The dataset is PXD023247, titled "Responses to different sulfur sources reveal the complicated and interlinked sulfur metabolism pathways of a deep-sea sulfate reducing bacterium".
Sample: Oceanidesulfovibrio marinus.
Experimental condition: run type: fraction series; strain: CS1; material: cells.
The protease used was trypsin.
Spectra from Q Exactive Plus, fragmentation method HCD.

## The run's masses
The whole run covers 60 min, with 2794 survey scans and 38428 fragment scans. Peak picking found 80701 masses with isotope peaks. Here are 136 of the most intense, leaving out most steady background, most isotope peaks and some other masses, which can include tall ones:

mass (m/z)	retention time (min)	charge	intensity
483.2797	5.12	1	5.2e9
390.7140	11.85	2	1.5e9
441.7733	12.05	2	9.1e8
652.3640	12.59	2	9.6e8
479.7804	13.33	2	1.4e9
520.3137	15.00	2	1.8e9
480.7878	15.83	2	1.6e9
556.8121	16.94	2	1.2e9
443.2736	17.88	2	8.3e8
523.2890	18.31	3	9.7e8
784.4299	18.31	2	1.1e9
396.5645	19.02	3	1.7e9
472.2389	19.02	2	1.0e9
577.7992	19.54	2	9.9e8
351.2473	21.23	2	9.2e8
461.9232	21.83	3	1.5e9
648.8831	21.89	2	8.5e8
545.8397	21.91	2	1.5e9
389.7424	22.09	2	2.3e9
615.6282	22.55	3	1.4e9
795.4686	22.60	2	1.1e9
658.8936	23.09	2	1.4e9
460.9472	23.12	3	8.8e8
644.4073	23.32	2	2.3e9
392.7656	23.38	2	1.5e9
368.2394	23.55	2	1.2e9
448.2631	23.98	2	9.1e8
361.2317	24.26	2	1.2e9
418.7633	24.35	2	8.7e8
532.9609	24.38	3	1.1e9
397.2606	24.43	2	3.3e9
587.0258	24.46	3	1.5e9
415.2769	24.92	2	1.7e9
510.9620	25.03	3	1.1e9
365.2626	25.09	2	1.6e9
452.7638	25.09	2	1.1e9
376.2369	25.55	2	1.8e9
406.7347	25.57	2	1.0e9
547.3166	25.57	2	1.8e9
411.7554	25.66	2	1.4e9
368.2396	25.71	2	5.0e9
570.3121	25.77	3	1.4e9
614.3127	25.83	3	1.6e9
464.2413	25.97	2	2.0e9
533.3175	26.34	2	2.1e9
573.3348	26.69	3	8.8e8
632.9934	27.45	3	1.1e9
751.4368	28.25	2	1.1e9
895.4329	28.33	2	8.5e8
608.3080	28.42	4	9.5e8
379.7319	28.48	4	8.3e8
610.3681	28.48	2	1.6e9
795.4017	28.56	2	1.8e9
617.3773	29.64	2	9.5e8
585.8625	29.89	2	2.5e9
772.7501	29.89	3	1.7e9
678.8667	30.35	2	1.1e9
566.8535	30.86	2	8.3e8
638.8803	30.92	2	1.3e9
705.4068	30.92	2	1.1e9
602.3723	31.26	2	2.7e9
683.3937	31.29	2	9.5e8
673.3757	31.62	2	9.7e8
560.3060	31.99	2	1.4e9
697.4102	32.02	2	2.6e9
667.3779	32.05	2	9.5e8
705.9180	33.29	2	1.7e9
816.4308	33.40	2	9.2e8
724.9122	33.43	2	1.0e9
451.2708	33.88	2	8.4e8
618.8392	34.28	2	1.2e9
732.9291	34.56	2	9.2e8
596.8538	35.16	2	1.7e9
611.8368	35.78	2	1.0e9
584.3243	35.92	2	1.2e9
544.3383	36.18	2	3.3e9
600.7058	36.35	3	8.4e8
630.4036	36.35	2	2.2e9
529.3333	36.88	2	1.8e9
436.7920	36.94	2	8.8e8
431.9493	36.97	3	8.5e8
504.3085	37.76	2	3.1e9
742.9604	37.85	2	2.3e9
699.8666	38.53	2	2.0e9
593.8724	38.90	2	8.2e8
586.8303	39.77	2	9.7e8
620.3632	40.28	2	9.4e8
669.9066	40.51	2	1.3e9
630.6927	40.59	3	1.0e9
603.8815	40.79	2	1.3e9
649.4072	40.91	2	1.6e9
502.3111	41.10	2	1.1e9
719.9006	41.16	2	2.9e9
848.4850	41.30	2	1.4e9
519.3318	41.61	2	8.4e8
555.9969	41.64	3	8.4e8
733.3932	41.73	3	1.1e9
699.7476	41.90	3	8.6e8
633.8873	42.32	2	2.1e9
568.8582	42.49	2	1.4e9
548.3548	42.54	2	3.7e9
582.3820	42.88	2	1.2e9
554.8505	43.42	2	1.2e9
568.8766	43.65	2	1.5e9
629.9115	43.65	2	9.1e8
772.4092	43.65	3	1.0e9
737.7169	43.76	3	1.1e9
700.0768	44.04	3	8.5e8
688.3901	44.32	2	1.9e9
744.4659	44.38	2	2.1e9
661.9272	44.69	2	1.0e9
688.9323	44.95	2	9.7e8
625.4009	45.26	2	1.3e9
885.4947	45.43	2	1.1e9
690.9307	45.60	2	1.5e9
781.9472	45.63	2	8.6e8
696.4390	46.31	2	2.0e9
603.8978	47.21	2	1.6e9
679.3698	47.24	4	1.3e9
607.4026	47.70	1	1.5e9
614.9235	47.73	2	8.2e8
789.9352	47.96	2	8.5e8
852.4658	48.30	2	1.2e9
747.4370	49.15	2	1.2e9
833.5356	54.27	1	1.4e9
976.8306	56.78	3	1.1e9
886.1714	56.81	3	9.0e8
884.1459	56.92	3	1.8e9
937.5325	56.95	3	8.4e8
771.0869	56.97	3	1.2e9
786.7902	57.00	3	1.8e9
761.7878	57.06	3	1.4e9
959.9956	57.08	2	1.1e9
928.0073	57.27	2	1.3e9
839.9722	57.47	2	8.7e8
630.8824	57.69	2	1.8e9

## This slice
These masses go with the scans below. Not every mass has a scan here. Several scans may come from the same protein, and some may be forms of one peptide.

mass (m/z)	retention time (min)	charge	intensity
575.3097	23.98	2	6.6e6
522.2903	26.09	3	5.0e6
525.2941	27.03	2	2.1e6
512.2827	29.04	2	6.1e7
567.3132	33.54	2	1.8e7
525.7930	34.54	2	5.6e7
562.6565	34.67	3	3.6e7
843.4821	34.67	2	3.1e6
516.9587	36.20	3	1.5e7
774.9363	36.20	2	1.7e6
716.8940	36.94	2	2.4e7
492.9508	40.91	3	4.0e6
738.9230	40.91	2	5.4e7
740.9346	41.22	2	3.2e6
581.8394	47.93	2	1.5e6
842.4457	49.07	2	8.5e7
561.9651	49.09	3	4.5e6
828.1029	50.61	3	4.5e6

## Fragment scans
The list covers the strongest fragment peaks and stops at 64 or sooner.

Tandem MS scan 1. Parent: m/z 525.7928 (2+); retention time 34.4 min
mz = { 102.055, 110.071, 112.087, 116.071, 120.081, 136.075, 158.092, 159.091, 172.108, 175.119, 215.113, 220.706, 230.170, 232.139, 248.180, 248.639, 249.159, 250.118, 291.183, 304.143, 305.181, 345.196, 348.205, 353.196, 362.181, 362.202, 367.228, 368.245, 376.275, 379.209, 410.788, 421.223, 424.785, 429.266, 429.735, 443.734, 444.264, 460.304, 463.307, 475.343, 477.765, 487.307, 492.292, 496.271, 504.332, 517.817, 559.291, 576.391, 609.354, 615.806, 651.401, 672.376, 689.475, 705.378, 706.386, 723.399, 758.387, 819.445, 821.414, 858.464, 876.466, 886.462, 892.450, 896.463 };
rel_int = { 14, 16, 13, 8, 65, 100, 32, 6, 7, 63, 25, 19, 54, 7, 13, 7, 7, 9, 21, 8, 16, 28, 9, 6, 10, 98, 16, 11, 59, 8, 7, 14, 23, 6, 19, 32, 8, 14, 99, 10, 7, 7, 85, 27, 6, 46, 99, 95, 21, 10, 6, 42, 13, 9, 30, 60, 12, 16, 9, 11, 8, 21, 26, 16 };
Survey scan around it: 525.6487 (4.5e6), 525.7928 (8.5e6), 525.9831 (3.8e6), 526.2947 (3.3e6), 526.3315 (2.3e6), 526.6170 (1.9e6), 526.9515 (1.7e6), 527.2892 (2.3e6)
First choice: [TMT6plex]-DVDIFGR
Estimated confidence: firm
Protein: diguanylate cyclase (DQK91_11710, A0A6P1ZJF7)
Identified fragments: 112.087 = R-NH3 immonium, 120.081 = F immonium, 158.092 = y1-NH3, 175.119 = y1, 215.113 = y2-NH3, 230.170 = intact tag, 232.139 = y2, 345.196 = b1, 362.181 = y3-NH3, 379.209 = y3, 444.264 = b2, 492.292 = y4, 559.291 = b3, 672.376 = b4, 706.386 = y6, 819.445 = b5, 876.466 = b6

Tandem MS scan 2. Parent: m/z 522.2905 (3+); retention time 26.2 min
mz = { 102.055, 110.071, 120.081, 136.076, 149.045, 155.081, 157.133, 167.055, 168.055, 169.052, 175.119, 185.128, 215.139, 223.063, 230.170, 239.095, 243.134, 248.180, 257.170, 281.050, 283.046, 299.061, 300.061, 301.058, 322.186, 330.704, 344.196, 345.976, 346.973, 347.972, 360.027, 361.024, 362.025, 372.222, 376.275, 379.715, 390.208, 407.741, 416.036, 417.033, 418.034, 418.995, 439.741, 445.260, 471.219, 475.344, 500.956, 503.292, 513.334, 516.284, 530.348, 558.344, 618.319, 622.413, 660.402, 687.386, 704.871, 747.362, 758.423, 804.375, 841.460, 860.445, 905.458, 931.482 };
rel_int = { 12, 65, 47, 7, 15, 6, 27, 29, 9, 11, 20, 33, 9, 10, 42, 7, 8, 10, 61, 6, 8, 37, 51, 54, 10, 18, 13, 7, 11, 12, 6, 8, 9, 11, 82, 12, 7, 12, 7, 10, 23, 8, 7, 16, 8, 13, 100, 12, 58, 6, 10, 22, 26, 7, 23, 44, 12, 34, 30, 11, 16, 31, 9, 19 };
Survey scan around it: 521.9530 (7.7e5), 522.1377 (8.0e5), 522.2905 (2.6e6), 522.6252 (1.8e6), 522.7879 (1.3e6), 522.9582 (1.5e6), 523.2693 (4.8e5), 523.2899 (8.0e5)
First choice: [TMT6plex]-GGTIEAM[Oxidation]FHK[TMT6plex]
Estimated confidence: firm
Protein: Glutamine-dependent NAD(+) synthetase (nadE, A0A6P1ZIT3)
Identified fragments: 102.055 = E immonium, 110.071 = H immonium, 120.081 = F immonium, 230.170 = intact tag, 257.170 = y2^2, 330.704 = y3^2, 376.275 = y1, 407.741 = y5-CH4SO^2, 439.741 = y5^2, 445.260 = b3, 500.956 = parent-CH4SO^3, 513.334 = y2, 516.284 = parent-H2O^3, 530.348 = a4, 558.344 = b4, 660.402 = y3, 687.386 = b5, 758.423 = b6, 841.460 = b7-CH4SO, 905.458 = b7

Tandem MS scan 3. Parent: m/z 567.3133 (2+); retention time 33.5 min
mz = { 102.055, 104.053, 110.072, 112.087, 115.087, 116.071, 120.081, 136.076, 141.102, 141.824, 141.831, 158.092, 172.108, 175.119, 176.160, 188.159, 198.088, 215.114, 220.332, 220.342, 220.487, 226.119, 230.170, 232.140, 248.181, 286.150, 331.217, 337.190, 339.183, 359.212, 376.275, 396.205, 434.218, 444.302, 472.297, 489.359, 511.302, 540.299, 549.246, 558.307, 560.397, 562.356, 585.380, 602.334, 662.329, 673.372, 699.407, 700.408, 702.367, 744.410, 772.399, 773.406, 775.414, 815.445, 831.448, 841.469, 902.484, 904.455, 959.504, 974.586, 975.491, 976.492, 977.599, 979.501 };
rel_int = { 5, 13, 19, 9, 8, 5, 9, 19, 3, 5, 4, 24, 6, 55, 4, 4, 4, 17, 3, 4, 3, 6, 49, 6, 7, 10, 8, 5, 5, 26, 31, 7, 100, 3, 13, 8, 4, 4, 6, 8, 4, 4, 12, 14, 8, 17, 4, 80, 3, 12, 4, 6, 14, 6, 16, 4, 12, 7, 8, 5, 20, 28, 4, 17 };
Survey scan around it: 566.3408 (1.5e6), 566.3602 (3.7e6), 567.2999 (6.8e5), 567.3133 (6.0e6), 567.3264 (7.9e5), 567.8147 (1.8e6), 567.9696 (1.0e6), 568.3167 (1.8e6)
First choice: [TMT6plex]-ELLDMAGR
Estimated confidence: firm
Protein: diguanylate cyclase (DQK91_11710, A0A6P1ZJF7)
Identified fragments: 102.055 = E immonium, 104.053 = M immonium, 112.087 = R-NH3 immonium, 158.092 = y1-NH3, 175.119 = y1, 215.114 = y2-NH3, 230.170 = intact tag, 232.140 = y2, 286.150 = y3-NH3, 331.217 = a1, 359.212 = b1, 434.218 = y4, 444.302 = a2, 472.297 = b2, 549.246 = y5, 558.307 = parent-H2O^2, 585.380 = b3, 662.329 = y6, 700.408 = b4, 775.414 = y7, 831.448 = b5, 902.484 = b6, 959.504 = b7

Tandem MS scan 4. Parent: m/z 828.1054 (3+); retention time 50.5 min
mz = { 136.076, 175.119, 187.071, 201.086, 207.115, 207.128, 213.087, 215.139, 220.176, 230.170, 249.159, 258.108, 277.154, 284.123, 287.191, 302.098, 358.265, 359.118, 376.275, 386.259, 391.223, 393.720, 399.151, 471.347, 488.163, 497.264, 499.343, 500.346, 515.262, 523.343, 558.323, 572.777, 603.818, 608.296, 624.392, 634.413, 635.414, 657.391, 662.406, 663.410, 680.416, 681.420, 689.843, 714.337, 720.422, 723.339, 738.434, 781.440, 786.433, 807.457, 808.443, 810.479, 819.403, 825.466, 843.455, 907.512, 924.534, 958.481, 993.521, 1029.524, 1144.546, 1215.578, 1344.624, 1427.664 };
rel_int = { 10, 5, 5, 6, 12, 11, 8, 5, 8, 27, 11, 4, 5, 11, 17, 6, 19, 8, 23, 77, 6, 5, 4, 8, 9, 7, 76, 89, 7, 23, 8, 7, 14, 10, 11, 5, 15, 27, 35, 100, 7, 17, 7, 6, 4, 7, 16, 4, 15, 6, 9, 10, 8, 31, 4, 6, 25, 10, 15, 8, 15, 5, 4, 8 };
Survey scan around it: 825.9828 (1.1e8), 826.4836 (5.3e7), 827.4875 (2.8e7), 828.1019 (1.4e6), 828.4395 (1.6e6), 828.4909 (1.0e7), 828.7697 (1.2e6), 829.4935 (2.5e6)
First choice: [TMT6plex]-AWAVEGDADAETIVSNTFK[TMT6plex]
Estimated confidence: firm
Protein: NUDIX domain-containing protein (E8L03_16165, A0ABX6NMN3)
Identified fragments: 230.170 = intact tag, 258.108 = int(ADA), 302.098 = int(EGD), 358.265 = y1-H2O, 359.118 = int(GDAD), 376.275 = y1, 523.343 = y2, 558.323 = b3, 624.392 = y3, 657.391 = b4, 720.422 = y4-H2O, 738.434 = y4, 786.433 = b5, 807.457 = y5-H2O, 808.443 = y5-NH3, 825.466 = y5, 843.455 = b6, 907.512 = y6-NH3, 924.534 = y6, 958.481 = b7, 1029.524 = b8, 1144.546 = b9, 1215.578 = b10, 1344.624 = b11, 1427.664 = b12-H2O

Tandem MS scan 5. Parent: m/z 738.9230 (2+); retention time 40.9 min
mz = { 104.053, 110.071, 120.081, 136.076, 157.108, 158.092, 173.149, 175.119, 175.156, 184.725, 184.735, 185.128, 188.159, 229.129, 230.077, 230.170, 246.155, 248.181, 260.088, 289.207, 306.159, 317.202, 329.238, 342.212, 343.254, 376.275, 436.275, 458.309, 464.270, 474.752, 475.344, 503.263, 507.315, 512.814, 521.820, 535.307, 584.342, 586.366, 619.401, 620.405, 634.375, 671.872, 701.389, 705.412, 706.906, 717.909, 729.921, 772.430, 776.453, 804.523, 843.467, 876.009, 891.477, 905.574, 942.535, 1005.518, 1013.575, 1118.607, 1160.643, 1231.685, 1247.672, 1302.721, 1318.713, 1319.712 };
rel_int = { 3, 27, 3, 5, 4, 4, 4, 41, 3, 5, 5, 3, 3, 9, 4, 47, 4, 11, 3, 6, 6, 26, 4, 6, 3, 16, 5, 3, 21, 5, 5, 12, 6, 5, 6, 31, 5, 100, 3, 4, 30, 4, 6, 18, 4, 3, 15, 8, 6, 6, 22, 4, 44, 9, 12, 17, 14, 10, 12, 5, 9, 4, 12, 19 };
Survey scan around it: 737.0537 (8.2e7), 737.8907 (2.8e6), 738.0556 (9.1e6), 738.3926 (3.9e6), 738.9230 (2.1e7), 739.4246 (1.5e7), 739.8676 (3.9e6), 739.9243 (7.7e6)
First choice: [TMT6plex]-SFAVAADGGLLAR
Estimated confidence: firm
Protein: Glutamine-dependent NAD(+) synthetase (nadE, A0A6P1ZIT3)
Identified fragments: 120.081 = F immonium, 157.108 = y1-H2O, 158.092 = y1-NH3, 175.119 = y1, 185.128 = int(LA), 229.129 = y2-NH3, 230.077 = int(DGG), 230.170 = intact tag, 246.155 = y2, 289.207 = a1, 317.202 = b1, 342.212 = y3-NH3, 436.275 = a2, 464.270 = b2, 507.315 = a3, 535.307 = b3, 586.366 = y6, 634.375 = b4, 701.389 = y7, 705.412 = b5, 729.921 = parent-H2O^2, 772.430 = y8, 776.453 = b6, 843.467 = y9, 891.477 = b7, 942.535 = y10, 1005.518 = b9, 1013.575 = y11, 1118.607 = b10, 1160.643 = y12, 1231.685 = b11, 1302.721 = b12

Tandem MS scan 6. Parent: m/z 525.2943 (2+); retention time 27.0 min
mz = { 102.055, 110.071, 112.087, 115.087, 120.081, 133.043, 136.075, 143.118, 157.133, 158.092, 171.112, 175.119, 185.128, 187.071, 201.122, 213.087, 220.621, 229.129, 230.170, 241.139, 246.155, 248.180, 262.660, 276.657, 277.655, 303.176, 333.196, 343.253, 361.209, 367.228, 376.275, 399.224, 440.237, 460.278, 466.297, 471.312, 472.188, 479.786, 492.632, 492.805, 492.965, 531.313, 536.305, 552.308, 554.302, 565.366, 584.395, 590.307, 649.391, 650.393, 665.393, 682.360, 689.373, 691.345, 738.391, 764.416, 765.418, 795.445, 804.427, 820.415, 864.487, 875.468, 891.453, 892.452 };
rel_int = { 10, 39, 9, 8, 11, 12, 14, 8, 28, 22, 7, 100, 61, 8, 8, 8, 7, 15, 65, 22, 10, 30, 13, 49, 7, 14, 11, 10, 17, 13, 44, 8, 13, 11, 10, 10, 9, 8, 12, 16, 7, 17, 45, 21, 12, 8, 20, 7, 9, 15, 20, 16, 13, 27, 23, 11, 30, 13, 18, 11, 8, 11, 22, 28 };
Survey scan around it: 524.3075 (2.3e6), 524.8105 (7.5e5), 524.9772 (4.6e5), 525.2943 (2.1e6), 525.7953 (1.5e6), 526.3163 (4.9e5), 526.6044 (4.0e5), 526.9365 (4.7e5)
First choice: [TMT6plex]-MVAC[Carbamidomethyl]LAR
Estimated confidence: firm
Protein: Glutamine-dependent NAD(+) synthetase (nadE, A0A6P1ZIT3)
Identified fragments: 112.087 = R-NH3 immonium, 133.043 = C(cam) immonium, 158.092 = y1-NH3, 175.119 = y1, 229.129 = y2-NH3, 230.170 = intact tag, 246.155 = y2, 361.209 = b1, 460.278 = b2, 531.313 = b3, 590.307 = y5, 689.373 = y6, 691.345 = b4, 804.427 = b5, 875.468 = b6

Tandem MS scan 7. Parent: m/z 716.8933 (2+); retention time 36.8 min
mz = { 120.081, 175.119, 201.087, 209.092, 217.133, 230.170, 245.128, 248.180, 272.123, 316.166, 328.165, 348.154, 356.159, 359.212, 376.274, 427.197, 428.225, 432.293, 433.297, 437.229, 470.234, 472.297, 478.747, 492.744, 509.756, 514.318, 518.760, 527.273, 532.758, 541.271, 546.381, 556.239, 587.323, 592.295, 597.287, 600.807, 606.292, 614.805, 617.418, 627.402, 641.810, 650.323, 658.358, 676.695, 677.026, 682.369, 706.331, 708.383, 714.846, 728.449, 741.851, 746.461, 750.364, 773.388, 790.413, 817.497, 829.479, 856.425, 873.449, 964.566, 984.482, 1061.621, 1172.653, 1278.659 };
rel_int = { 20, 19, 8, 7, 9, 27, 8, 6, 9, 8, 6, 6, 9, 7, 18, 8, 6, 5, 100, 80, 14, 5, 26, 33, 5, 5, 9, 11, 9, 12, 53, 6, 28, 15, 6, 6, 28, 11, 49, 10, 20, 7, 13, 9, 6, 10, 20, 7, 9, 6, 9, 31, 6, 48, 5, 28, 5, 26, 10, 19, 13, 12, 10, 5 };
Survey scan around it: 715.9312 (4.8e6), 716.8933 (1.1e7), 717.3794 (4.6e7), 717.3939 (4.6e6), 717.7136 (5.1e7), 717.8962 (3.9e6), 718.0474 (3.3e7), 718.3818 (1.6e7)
First choice: [TMT6plex]-GNLLMAVSNER
Estimated confidence: good
Protein: Glutamine-dependent NAD(+) synthetase (nadE, A0A6P1ZIT3)
Identified fragments: 175.119 = y1, 230.170 = intact tag, 514.318 = b3, 627.402 = b4, 708.383 = parent-NH3^2, 829.479 = b6

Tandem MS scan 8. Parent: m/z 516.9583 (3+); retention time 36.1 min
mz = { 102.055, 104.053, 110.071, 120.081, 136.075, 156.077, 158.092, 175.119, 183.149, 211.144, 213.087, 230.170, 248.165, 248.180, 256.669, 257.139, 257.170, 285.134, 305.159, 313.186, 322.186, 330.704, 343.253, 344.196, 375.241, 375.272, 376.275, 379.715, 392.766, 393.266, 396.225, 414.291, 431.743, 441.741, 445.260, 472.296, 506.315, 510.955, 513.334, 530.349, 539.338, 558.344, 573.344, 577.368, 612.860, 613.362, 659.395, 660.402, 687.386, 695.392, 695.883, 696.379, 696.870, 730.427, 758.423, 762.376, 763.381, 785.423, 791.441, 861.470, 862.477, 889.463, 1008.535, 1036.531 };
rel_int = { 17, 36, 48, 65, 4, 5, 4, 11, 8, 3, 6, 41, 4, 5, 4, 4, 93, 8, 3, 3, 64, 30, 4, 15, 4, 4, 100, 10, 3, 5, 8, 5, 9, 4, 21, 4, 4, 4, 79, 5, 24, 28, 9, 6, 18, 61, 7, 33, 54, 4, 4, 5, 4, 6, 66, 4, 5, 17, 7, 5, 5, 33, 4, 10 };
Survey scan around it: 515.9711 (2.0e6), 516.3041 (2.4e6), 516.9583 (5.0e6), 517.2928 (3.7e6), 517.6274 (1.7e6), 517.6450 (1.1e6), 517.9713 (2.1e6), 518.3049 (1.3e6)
Relative to scan 2, the neutral mass is about 16.00 Da lighter. The peaks in common include that scan's b4, b5, b6, y1, y2, y2^2, y3 and y3^2. Shifted by that mass, divided by the ion's charge: scan 2's b7 to 889.463, y5^2 to 431.743.
First choice: [TMT6plex]-GGTIEAMFHK[TMT6plex]
Estimated confidence: firm
Protein: Glutamine-dependent NAD(+) synthetase (nadE, A0A6P1ZIT3)
Identified fragments: 102.055 = E immonium, 104.053 = M immonium, 110.071 = H immonium, 120.081 = F immonium, 230.170 = intact tag, 257.139 = int(FH-CO), 257.170 = y2^2, 285.134 = int(FH), 330.704 = y3^2, 376.275 = y1, 396.225 = y4^2, 431.743 = y5^2, 445.260 = b3, 510.955 = parent-H2O^3, 513.334 = y2, 530.349 = a4, 558.344 = b4, 659.395 = a5, 660.402 = y3, 687.386 = b5, 730.427 = a6, 758.423 = b6, 791.441 = y4, 861.470 = a7, 862.477 = y5, 889.463 = b7, 1008.535 = a8, 1036.531 = b8

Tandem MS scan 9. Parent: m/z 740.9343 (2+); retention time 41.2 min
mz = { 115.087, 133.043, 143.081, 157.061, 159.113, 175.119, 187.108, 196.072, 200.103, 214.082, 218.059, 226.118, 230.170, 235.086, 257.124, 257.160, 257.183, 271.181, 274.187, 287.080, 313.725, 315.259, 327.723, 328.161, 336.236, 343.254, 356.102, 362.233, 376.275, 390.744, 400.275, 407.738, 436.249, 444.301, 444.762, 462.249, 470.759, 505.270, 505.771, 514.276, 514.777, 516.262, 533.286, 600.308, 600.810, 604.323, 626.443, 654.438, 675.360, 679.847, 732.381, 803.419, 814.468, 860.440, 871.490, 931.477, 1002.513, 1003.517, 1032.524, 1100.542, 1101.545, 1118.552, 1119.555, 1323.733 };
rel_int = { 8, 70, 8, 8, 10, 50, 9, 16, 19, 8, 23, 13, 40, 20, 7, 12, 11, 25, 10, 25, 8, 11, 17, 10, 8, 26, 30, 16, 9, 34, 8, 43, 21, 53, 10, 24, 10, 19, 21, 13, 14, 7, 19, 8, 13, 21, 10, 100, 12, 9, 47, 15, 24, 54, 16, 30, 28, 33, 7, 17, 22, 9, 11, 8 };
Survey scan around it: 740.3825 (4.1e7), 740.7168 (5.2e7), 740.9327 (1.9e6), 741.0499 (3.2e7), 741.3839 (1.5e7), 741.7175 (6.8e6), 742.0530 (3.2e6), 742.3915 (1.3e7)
First choice: [TMT6plex]-LGWVEYQK[TMT6plex]
Estimated confidence: good
Protein: YeeE/YedE family protein (DQK91_15580, A0A6P1ZDV5)
Identified fragments: 230.170 = intact tag, 315.259 = a1, 343.254 = b1, 376.275 = y1, 400.275 = b2, 814.468 = b5
Apparently also in the isolation window: [TMT6plex]-LTPIC[Carbamidomethyl]GC[Carbamidomethyl]SVAAGAGAAAGMVR, charge 3, m/z 740.38; its peaks: 175.119 = y1, 274.187 = y2, 444.301 = b2, 462.249 = y4, 533.286 = y5, 604.323 = y6, 654.438 = b4, 675.360 = y7, 732.381 = y8, 803.419 = y9, 860.440 = y10, 871.490 = b6, 931.477 = y11, 1002.513 = y12, 1118.552 = b8

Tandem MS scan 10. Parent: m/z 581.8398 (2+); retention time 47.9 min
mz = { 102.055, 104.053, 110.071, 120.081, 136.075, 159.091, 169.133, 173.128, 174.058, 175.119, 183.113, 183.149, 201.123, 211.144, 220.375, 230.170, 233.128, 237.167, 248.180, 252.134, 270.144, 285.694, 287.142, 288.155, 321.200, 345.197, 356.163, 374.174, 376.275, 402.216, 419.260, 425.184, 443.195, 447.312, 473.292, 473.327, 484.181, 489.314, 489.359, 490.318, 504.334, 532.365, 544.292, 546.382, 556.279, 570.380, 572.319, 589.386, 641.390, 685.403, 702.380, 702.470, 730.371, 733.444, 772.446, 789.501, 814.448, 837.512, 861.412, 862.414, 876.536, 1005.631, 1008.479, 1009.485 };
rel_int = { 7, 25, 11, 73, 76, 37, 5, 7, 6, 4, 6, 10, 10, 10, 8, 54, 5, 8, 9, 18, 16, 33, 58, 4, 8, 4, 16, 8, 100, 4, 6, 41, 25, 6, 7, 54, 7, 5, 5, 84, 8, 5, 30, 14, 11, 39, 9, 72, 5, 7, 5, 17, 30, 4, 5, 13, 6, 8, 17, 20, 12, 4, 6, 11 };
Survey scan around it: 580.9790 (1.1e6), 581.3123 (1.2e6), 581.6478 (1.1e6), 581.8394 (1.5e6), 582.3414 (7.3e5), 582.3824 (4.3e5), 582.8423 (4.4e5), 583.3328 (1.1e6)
First choice: [Acetyl]-MISSLVNK[TMT6plex]
Estimated confidence: firm
Protein: Protein translocase subunit SecA (secA, A0A6P1ZP92)
Identified fragments: 104.053 = M immonium, 174.058 = b1, 230.170 = intact tag, 270.144 = int(ISS-H2O), 287.142 = b2, 288.155 = int(ISS), 356.163 = b3-H2O, 374.174 = b3, 376.275 = y1, 443.195 = b4-H2O, 473.292 = y2-NH3, 490.318 = y2, 556.279 = b5-H2O, 589.386 = y3, 702.470 = y4, 789.501 = y5, 876.536 = y6

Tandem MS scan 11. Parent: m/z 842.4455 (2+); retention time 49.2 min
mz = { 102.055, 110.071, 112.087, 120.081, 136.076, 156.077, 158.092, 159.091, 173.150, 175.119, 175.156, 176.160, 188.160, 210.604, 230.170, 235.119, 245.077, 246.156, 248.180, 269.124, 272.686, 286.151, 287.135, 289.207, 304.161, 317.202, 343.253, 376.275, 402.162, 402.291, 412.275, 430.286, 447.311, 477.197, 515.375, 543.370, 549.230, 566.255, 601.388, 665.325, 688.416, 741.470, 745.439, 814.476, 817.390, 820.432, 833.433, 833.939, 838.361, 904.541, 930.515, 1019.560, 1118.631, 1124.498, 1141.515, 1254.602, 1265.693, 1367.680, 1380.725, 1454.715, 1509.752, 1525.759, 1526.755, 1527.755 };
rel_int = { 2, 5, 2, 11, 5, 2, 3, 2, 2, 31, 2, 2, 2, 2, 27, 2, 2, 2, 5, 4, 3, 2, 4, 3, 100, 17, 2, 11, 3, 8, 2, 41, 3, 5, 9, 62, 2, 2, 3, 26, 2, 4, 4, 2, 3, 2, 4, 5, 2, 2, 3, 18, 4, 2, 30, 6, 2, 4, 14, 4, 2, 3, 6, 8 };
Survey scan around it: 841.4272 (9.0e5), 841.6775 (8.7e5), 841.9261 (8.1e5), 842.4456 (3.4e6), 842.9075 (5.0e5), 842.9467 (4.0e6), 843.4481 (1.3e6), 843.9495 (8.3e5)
First choice: [TMT6plex]-SLLPTYDVFDER
Estimated confidence: firm
Protein: Glutamine-dependent NAD(+) synthetase (nadE, A0A6P1ZIT3)
Identified fragments: 102.055 = E immonium, 112.087 = R-NH3 immonium, 120.081 = F immonium, 136.076 = Y immonium, 158.092 = y1-NH3, 175.119 = y1, 230.170 = intact tag, 245.077 = int(DE), 286.151 = y2-H2O, 287.135 = y2-NH3, 289.207 = a1, 304.161 = y2, 317.202 = b1, 402.162 = y3-NH3, 402.291 = a2, 412.275 = b2-H2O, 430.286 = b2, 477.197 = int(PTYD), 515.375 = a3, 543.370 = b3, 549.230 = y4-NH3, 566.255 = y4, 665.325 = y5, 741.470 = b5, 833.433 = parent-H2O^2, 833.939 = parent-H2O^2 iso1, 904.541 = b6, 1019.560 = b7, 1118.631 = b8, 1124.498 = y9-NH3, 1141.515 = y9, 1254.602 = y10, 1265.693 = b9, 1367.680 = y11, 1380.725 = b10

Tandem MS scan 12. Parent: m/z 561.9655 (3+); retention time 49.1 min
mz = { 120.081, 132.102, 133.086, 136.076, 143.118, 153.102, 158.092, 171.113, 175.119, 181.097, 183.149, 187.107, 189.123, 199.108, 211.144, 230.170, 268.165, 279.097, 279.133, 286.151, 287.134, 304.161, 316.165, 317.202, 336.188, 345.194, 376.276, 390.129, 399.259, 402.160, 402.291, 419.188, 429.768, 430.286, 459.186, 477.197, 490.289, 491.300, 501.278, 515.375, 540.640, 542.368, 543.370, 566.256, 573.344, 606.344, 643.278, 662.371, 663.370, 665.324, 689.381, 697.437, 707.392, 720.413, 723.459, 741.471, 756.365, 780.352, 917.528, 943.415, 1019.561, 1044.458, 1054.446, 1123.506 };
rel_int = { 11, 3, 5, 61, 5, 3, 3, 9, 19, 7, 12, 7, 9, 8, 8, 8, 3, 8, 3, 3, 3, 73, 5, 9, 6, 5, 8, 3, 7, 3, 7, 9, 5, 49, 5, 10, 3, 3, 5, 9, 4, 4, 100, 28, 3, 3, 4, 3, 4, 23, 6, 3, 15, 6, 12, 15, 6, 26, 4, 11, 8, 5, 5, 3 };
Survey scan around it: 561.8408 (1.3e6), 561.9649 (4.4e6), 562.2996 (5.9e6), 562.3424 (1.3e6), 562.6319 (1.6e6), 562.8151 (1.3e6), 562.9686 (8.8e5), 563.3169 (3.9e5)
The same neutral mass as scan 11, at another charge and at about the same time. Recurring here: that scan's b2, b3, b5, b7, y1, y2, y4 and y5.
First choice: [TMT6plex]-SLLPTYDVFDER
Estimated confidence: firm
Protein: Glutamine-dependent NAD(+) synthetase (nadE, A0A6P1ZIT3)
Identified fragments: 120.081 = F immonium, 136.076 = Y immonium, 158.092 = y1-NH3, 171.113 = int(PT-CO), 175.119 = y1, 181.097 = int(PT-H2O), 183.149 = int(LP-CO), 199.108 = int(PT), 211.144 = int(LP), 230.170 = intact tag, 279.097 = int(YD), 286.151 = y2-H2O, 287.134 = y2-NH3, 304.161 = y2, 317.202 = b1, 402.160 = y3-NH3, 402.291 = a2, 419.188 = y3, 430.286 = b2, 477.197 = int(PTYD), 515.375 = a3, 543.370 = b3, 566.256 = y4, 665.324 = y5, 723.459 = b5-H2O, 741.471 = b5, 780.352 = y6, 943.415 = y7, 1019.561 = b7, 1044.458 = y8, 1123.506 = y9-H2O

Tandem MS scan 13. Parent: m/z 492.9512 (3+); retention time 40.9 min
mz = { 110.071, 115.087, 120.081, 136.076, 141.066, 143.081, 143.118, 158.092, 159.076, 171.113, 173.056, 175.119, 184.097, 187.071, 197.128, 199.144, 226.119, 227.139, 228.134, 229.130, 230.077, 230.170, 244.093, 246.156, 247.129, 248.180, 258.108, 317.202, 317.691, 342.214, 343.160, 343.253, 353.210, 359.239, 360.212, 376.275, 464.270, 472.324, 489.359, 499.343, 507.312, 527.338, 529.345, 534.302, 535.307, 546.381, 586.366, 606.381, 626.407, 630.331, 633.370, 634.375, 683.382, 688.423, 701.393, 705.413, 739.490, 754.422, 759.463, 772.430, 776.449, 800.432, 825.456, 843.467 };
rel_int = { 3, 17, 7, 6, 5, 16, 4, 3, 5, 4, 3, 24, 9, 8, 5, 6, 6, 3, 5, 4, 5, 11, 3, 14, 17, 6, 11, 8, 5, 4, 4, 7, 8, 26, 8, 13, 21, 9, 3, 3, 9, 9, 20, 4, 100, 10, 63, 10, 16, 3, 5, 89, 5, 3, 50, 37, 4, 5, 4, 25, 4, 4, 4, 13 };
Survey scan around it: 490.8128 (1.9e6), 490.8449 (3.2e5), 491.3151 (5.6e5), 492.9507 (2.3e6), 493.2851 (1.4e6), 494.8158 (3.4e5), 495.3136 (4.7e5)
The same neutral mass as scan 5, at another charge and at about the same time. The peaks in common include scan 5's b5, b6, y1, y2, y6, y7, y8 and y9.
First choice: [TMT6plex]-SFAVAADGGLLAR
Estimated confidence: firm
Protein: Glutamine-dependent NAD(+) synthetase (nadE, A0A6P1ZIT3)
Identified fragments: 115.087 = int(AA-CO), 120.081 = F immonium, 143.081 = int(AA), 143.118 = int(AV-CO), 158.092 = y1-NH3, 159.076 = int(AD-CO), 171.113 = int(AV), 173.056 = int(DG), 175.119 = y1, 187.071 = int(AD), 228.134 = int(GGL), 229.130 = y2-NH3, 230.077 = int(DGG), 230.170 = intact tag, 244.093 = int(ADG), 246.156 = y2, 258.108 = int(AAD), 317.202 = b1, 342.214 = y3-NH3, 343.160 = int(DGGL), 359.239 = y3, 464.270 = b2, 472.324 = y4, 507.312 = a3, 529.345 = y5, 535.307 = b3, 586.366 = y6, 606.381 = a4, 634.375 = b4, 683.382 = y7-H2O, 701.393 = y7, 705.413 = b5, 754.422 = y8-H2O, 772.430 = y8, 776.449 = b6, 825.456 = y9-H2O, 843.467 = y9

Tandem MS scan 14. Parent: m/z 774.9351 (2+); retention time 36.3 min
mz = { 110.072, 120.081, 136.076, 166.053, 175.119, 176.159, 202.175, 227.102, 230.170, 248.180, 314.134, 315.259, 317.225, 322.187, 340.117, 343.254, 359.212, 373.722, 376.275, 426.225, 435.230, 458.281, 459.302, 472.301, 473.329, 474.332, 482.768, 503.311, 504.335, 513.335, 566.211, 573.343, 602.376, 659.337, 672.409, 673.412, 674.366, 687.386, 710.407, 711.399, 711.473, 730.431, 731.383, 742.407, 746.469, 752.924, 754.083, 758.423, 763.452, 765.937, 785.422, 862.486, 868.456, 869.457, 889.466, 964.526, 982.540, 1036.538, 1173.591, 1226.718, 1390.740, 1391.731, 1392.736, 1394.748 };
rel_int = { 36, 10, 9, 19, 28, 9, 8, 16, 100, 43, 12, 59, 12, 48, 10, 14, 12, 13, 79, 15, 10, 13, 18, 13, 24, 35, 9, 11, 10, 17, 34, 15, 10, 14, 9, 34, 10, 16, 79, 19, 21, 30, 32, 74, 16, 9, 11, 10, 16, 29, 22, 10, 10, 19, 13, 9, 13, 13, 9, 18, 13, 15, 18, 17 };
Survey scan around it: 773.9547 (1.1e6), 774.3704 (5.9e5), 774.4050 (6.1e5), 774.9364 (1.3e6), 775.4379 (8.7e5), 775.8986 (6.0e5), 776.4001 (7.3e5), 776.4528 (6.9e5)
The same neutral mass as scan 8, at another charge and at about the same time. Recurring here: scan 8's b5, b6, b7, b8, y1, y2 and y5.
First choice: [TMT6plex]-GGTIEAMFHK[TMT6plex]
Estimated confidence: firm
Protein: Glutamine-dependent NAD(+) synthetase (nadE, A0A6P1ZIT3)
Identified fragments: 110.072 = H immonium, 120.081 = F immonium, 230.170 = intact tag, 376.275 = y1, 513.335 = y2, 687.386 = b5, 730.431 = a6, 758.423 = b6, 862.486 = y5, 889.466 = b7, 1036.538 = b8, 1173.591 = b9

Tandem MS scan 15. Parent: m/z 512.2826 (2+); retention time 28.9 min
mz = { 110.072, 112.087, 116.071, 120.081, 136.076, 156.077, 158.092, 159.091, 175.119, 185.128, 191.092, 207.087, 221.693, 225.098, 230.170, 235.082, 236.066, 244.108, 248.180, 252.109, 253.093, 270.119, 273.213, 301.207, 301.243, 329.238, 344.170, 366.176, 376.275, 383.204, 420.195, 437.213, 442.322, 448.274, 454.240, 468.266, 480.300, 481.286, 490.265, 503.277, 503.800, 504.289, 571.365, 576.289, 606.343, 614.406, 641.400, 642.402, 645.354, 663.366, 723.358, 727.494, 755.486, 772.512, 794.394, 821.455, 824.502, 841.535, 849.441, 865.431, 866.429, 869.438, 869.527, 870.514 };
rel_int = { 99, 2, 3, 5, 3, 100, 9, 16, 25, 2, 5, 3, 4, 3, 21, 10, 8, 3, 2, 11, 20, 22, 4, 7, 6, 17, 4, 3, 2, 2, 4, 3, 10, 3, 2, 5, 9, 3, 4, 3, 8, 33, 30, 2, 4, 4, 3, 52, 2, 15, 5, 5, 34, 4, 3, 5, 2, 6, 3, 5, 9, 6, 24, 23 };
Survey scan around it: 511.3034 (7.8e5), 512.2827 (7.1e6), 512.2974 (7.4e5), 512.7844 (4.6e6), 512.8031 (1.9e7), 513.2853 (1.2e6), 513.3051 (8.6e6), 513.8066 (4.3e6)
First choice: [TMT6plex]-AFGTGWR
Estimated confidence: good
Protein: Glutamine-dependent NAD(+) synthetase (nadE, A0A6P1ZIT3)
Identified fragments: 112.087 = R-NH3 immonium, 120.081 = F immonium, 158.092 = y1-NH3, 159.091 = W immonium, 175.119 = y1, 230.170 = intact tag, 273.213 = a1, 301.207 = b1, 344.170 = y2-NH3, 448.274 = b2, 503.277 = parent-H2O^2, 576.289 = y5, 606.343 = b4, 645.354 = b5-H2O, 663.366 = b5, 723.358 = y6, 821.455 = a6, 849.441 = b6

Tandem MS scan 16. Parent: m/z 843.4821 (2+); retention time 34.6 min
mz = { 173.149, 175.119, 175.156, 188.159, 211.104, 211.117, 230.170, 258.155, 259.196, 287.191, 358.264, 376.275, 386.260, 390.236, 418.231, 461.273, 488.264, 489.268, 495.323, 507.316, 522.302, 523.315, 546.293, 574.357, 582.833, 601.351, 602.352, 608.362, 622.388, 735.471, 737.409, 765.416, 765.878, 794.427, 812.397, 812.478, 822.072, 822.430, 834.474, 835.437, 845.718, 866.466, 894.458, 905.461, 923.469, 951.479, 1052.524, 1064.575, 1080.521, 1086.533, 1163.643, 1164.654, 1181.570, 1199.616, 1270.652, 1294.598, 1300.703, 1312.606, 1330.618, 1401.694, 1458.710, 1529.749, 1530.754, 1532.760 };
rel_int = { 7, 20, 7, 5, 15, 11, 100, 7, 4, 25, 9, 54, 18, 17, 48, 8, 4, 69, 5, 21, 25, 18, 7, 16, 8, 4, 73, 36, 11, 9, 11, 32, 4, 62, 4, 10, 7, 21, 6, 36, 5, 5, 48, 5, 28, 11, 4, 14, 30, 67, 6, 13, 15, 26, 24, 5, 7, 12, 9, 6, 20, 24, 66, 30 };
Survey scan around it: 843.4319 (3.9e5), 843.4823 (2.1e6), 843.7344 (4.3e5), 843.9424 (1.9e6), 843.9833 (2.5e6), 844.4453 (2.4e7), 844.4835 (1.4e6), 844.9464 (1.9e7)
First choice: [TMT6plex]-GVHVITVNDYLAR
Estimated confidence: firm
Protein: Protein translocase subunit SecA (secA, A0A6P1ZP92)
Identified fragments: 175.119 = y1, 230.170 = intact tag, 259.196 = a1, 287.191 = b1, 358.264 = a2, 386.260 = b2, 495.323 = a3, 522.302 = y4, 523.315 = b3, 582.833 = b9^2, 622.388 = b4, 735.471 = b5, 834.474 = parent-H2O^2, 951.479 = y8, 1064.575 = y9, 1163.643 = y10, 1164.654 = b9, 1300.703 = y11

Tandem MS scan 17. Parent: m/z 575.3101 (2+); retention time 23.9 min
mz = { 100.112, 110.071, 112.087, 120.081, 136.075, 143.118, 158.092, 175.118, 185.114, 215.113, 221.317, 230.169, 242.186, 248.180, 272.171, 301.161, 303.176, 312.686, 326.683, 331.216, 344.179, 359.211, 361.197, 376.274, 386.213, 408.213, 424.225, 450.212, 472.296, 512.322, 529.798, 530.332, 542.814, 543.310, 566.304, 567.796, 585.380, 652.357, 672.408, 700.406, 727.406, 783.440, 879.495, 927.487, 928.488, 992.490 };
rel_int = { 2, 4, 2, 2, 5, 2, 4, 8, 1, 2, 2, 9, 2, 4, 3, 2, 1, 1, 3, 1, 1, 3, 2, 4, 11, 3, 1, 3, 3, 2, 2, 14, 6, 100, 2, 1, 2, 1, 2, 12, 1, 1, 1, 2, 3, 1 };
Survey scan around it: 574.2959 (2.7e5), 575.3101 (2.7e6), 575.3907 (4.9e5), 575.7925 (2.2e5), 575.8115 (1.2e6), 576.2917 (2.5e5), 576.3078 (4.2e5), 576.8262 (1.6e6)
Compared with scan 3, this peptide measures about 15.99 Da heavier. Shared peaks include that scan's b1, b2, b3, b4 and y1. Shifted by that mass: scan 3's y4 to 450.212.
First choice: [TMT6plex]-ELLDM[Oxidation]AGR
Estimated confidence: firm
Protein: diguanylate cyclase (DQK91_11710, A0A6P1ZJF7)
Identified fragments: 112.087 = R-NH3 immonium, 158.092 = y1-NH3, 175.118 = y1, 215.113 = y2-NH3, 230.169 = intact tag, 303.176 = y3, 331.216 = a1, 359.211 = b1, 386.213 = y4-CH4SO, 450.212 = y4, 472.296 = b2, 543.310 = parent-CH4SO^2, 566.304 = parent-H2O^2, 585.380 = b3, 672.408 = a4, 700.406 = b4, 727.406 = y7-CH4SO, 783.440 = b5-CH4SO

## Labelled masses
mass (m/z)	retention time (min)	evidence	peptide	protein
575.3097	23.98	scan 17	[TMT6plex]-ELLDM[Oxidation]AGR	diguanylate cyclase (A0A6P1ZJF7)
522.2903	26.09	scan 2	[TMT6plex]-GGTIEAM[Oxidation]FHK[TMT6plex]	nadE
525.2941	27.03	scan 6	[TMT6plex]-MVAC[Carbamidomethyl]LAR	nadE
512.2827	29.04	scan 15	[TMT6plex]-AFGTGWR	nadE
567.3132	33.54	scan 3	[TMT6plex]-ELLDMAGR	diguanylate cyclase (A0A6P1ZJF7)
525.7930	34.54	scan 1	[TMT6plex]-DVDIFGR	diguanylate cyclase (A0A6P1ZJF7)
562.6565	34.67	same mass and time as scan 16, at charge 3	[TMT6plex]-GVHVITVNDYLAR	secA
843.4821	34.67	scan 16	[TMT6plex]-GVHVITVNDYLAR	secA
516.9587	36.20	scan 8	[TMT6plex]-GGTIEAMFHK[TMT6plex]	nadE
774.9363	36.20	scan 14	[TMT6plex]-GGTIEAMFHK[TMT6plex]	nadE
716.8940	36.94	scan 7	[TMT6plex]-GNLLMAVSNER	nadE
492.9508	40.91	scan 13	[TMT6plex]-SFAVAADGGLLAR	nadE
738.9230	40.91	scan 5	[TMT6plex]-SFAVAADGGLLAR	nadE
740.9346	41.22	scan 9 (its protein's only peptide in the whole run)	[TMT6plex]-LGWVEYQK[TMT6plex]	YeeE/YedE family protein (A0A6P1ZDV5) (rests on one peptide)
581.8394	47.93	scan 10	[Acetyl]-MISSLVNK[TMT6plex]	secA
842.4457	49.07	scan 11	[TMT6plex]-SLLPTYDVFDER	nadE
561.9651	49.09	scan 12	[TMT6plex]-SLLPTYDVFDER	nadE
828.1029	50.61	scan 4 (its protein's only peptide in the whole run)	[TMT6plex]-AWAVEGDADAETIVSNTFK[TMT6plex]	NUDIX domain-containing protein (A0ABX6NMN3) (rests on one peptide)

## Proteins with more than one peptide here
- Scans 1, 3 and 17: 2 peptides of diguanylate cyclase (DQK91_11710, A0A6P1ZJF7). These scans cover residues 141-148 and 231-237 of its 339 residues.
- Scans 2, 5, 6, 7, 8, 11, 12, 13, 14 and 15: 6 peptides of Glutamine-dependent NAD(+) synthetase (nadE, A0A6P1ZIT3). These scans cover residues 104-125, 199-205, 229-241, 386-396 and 538-544 of its 551 residues.
- Scans 10 and 16: 2 peptides of Protein translocase subunit SecA (secA, A0A6P1ZP92). These scans cover residues 1-8 and 125-137 of its 839 residues.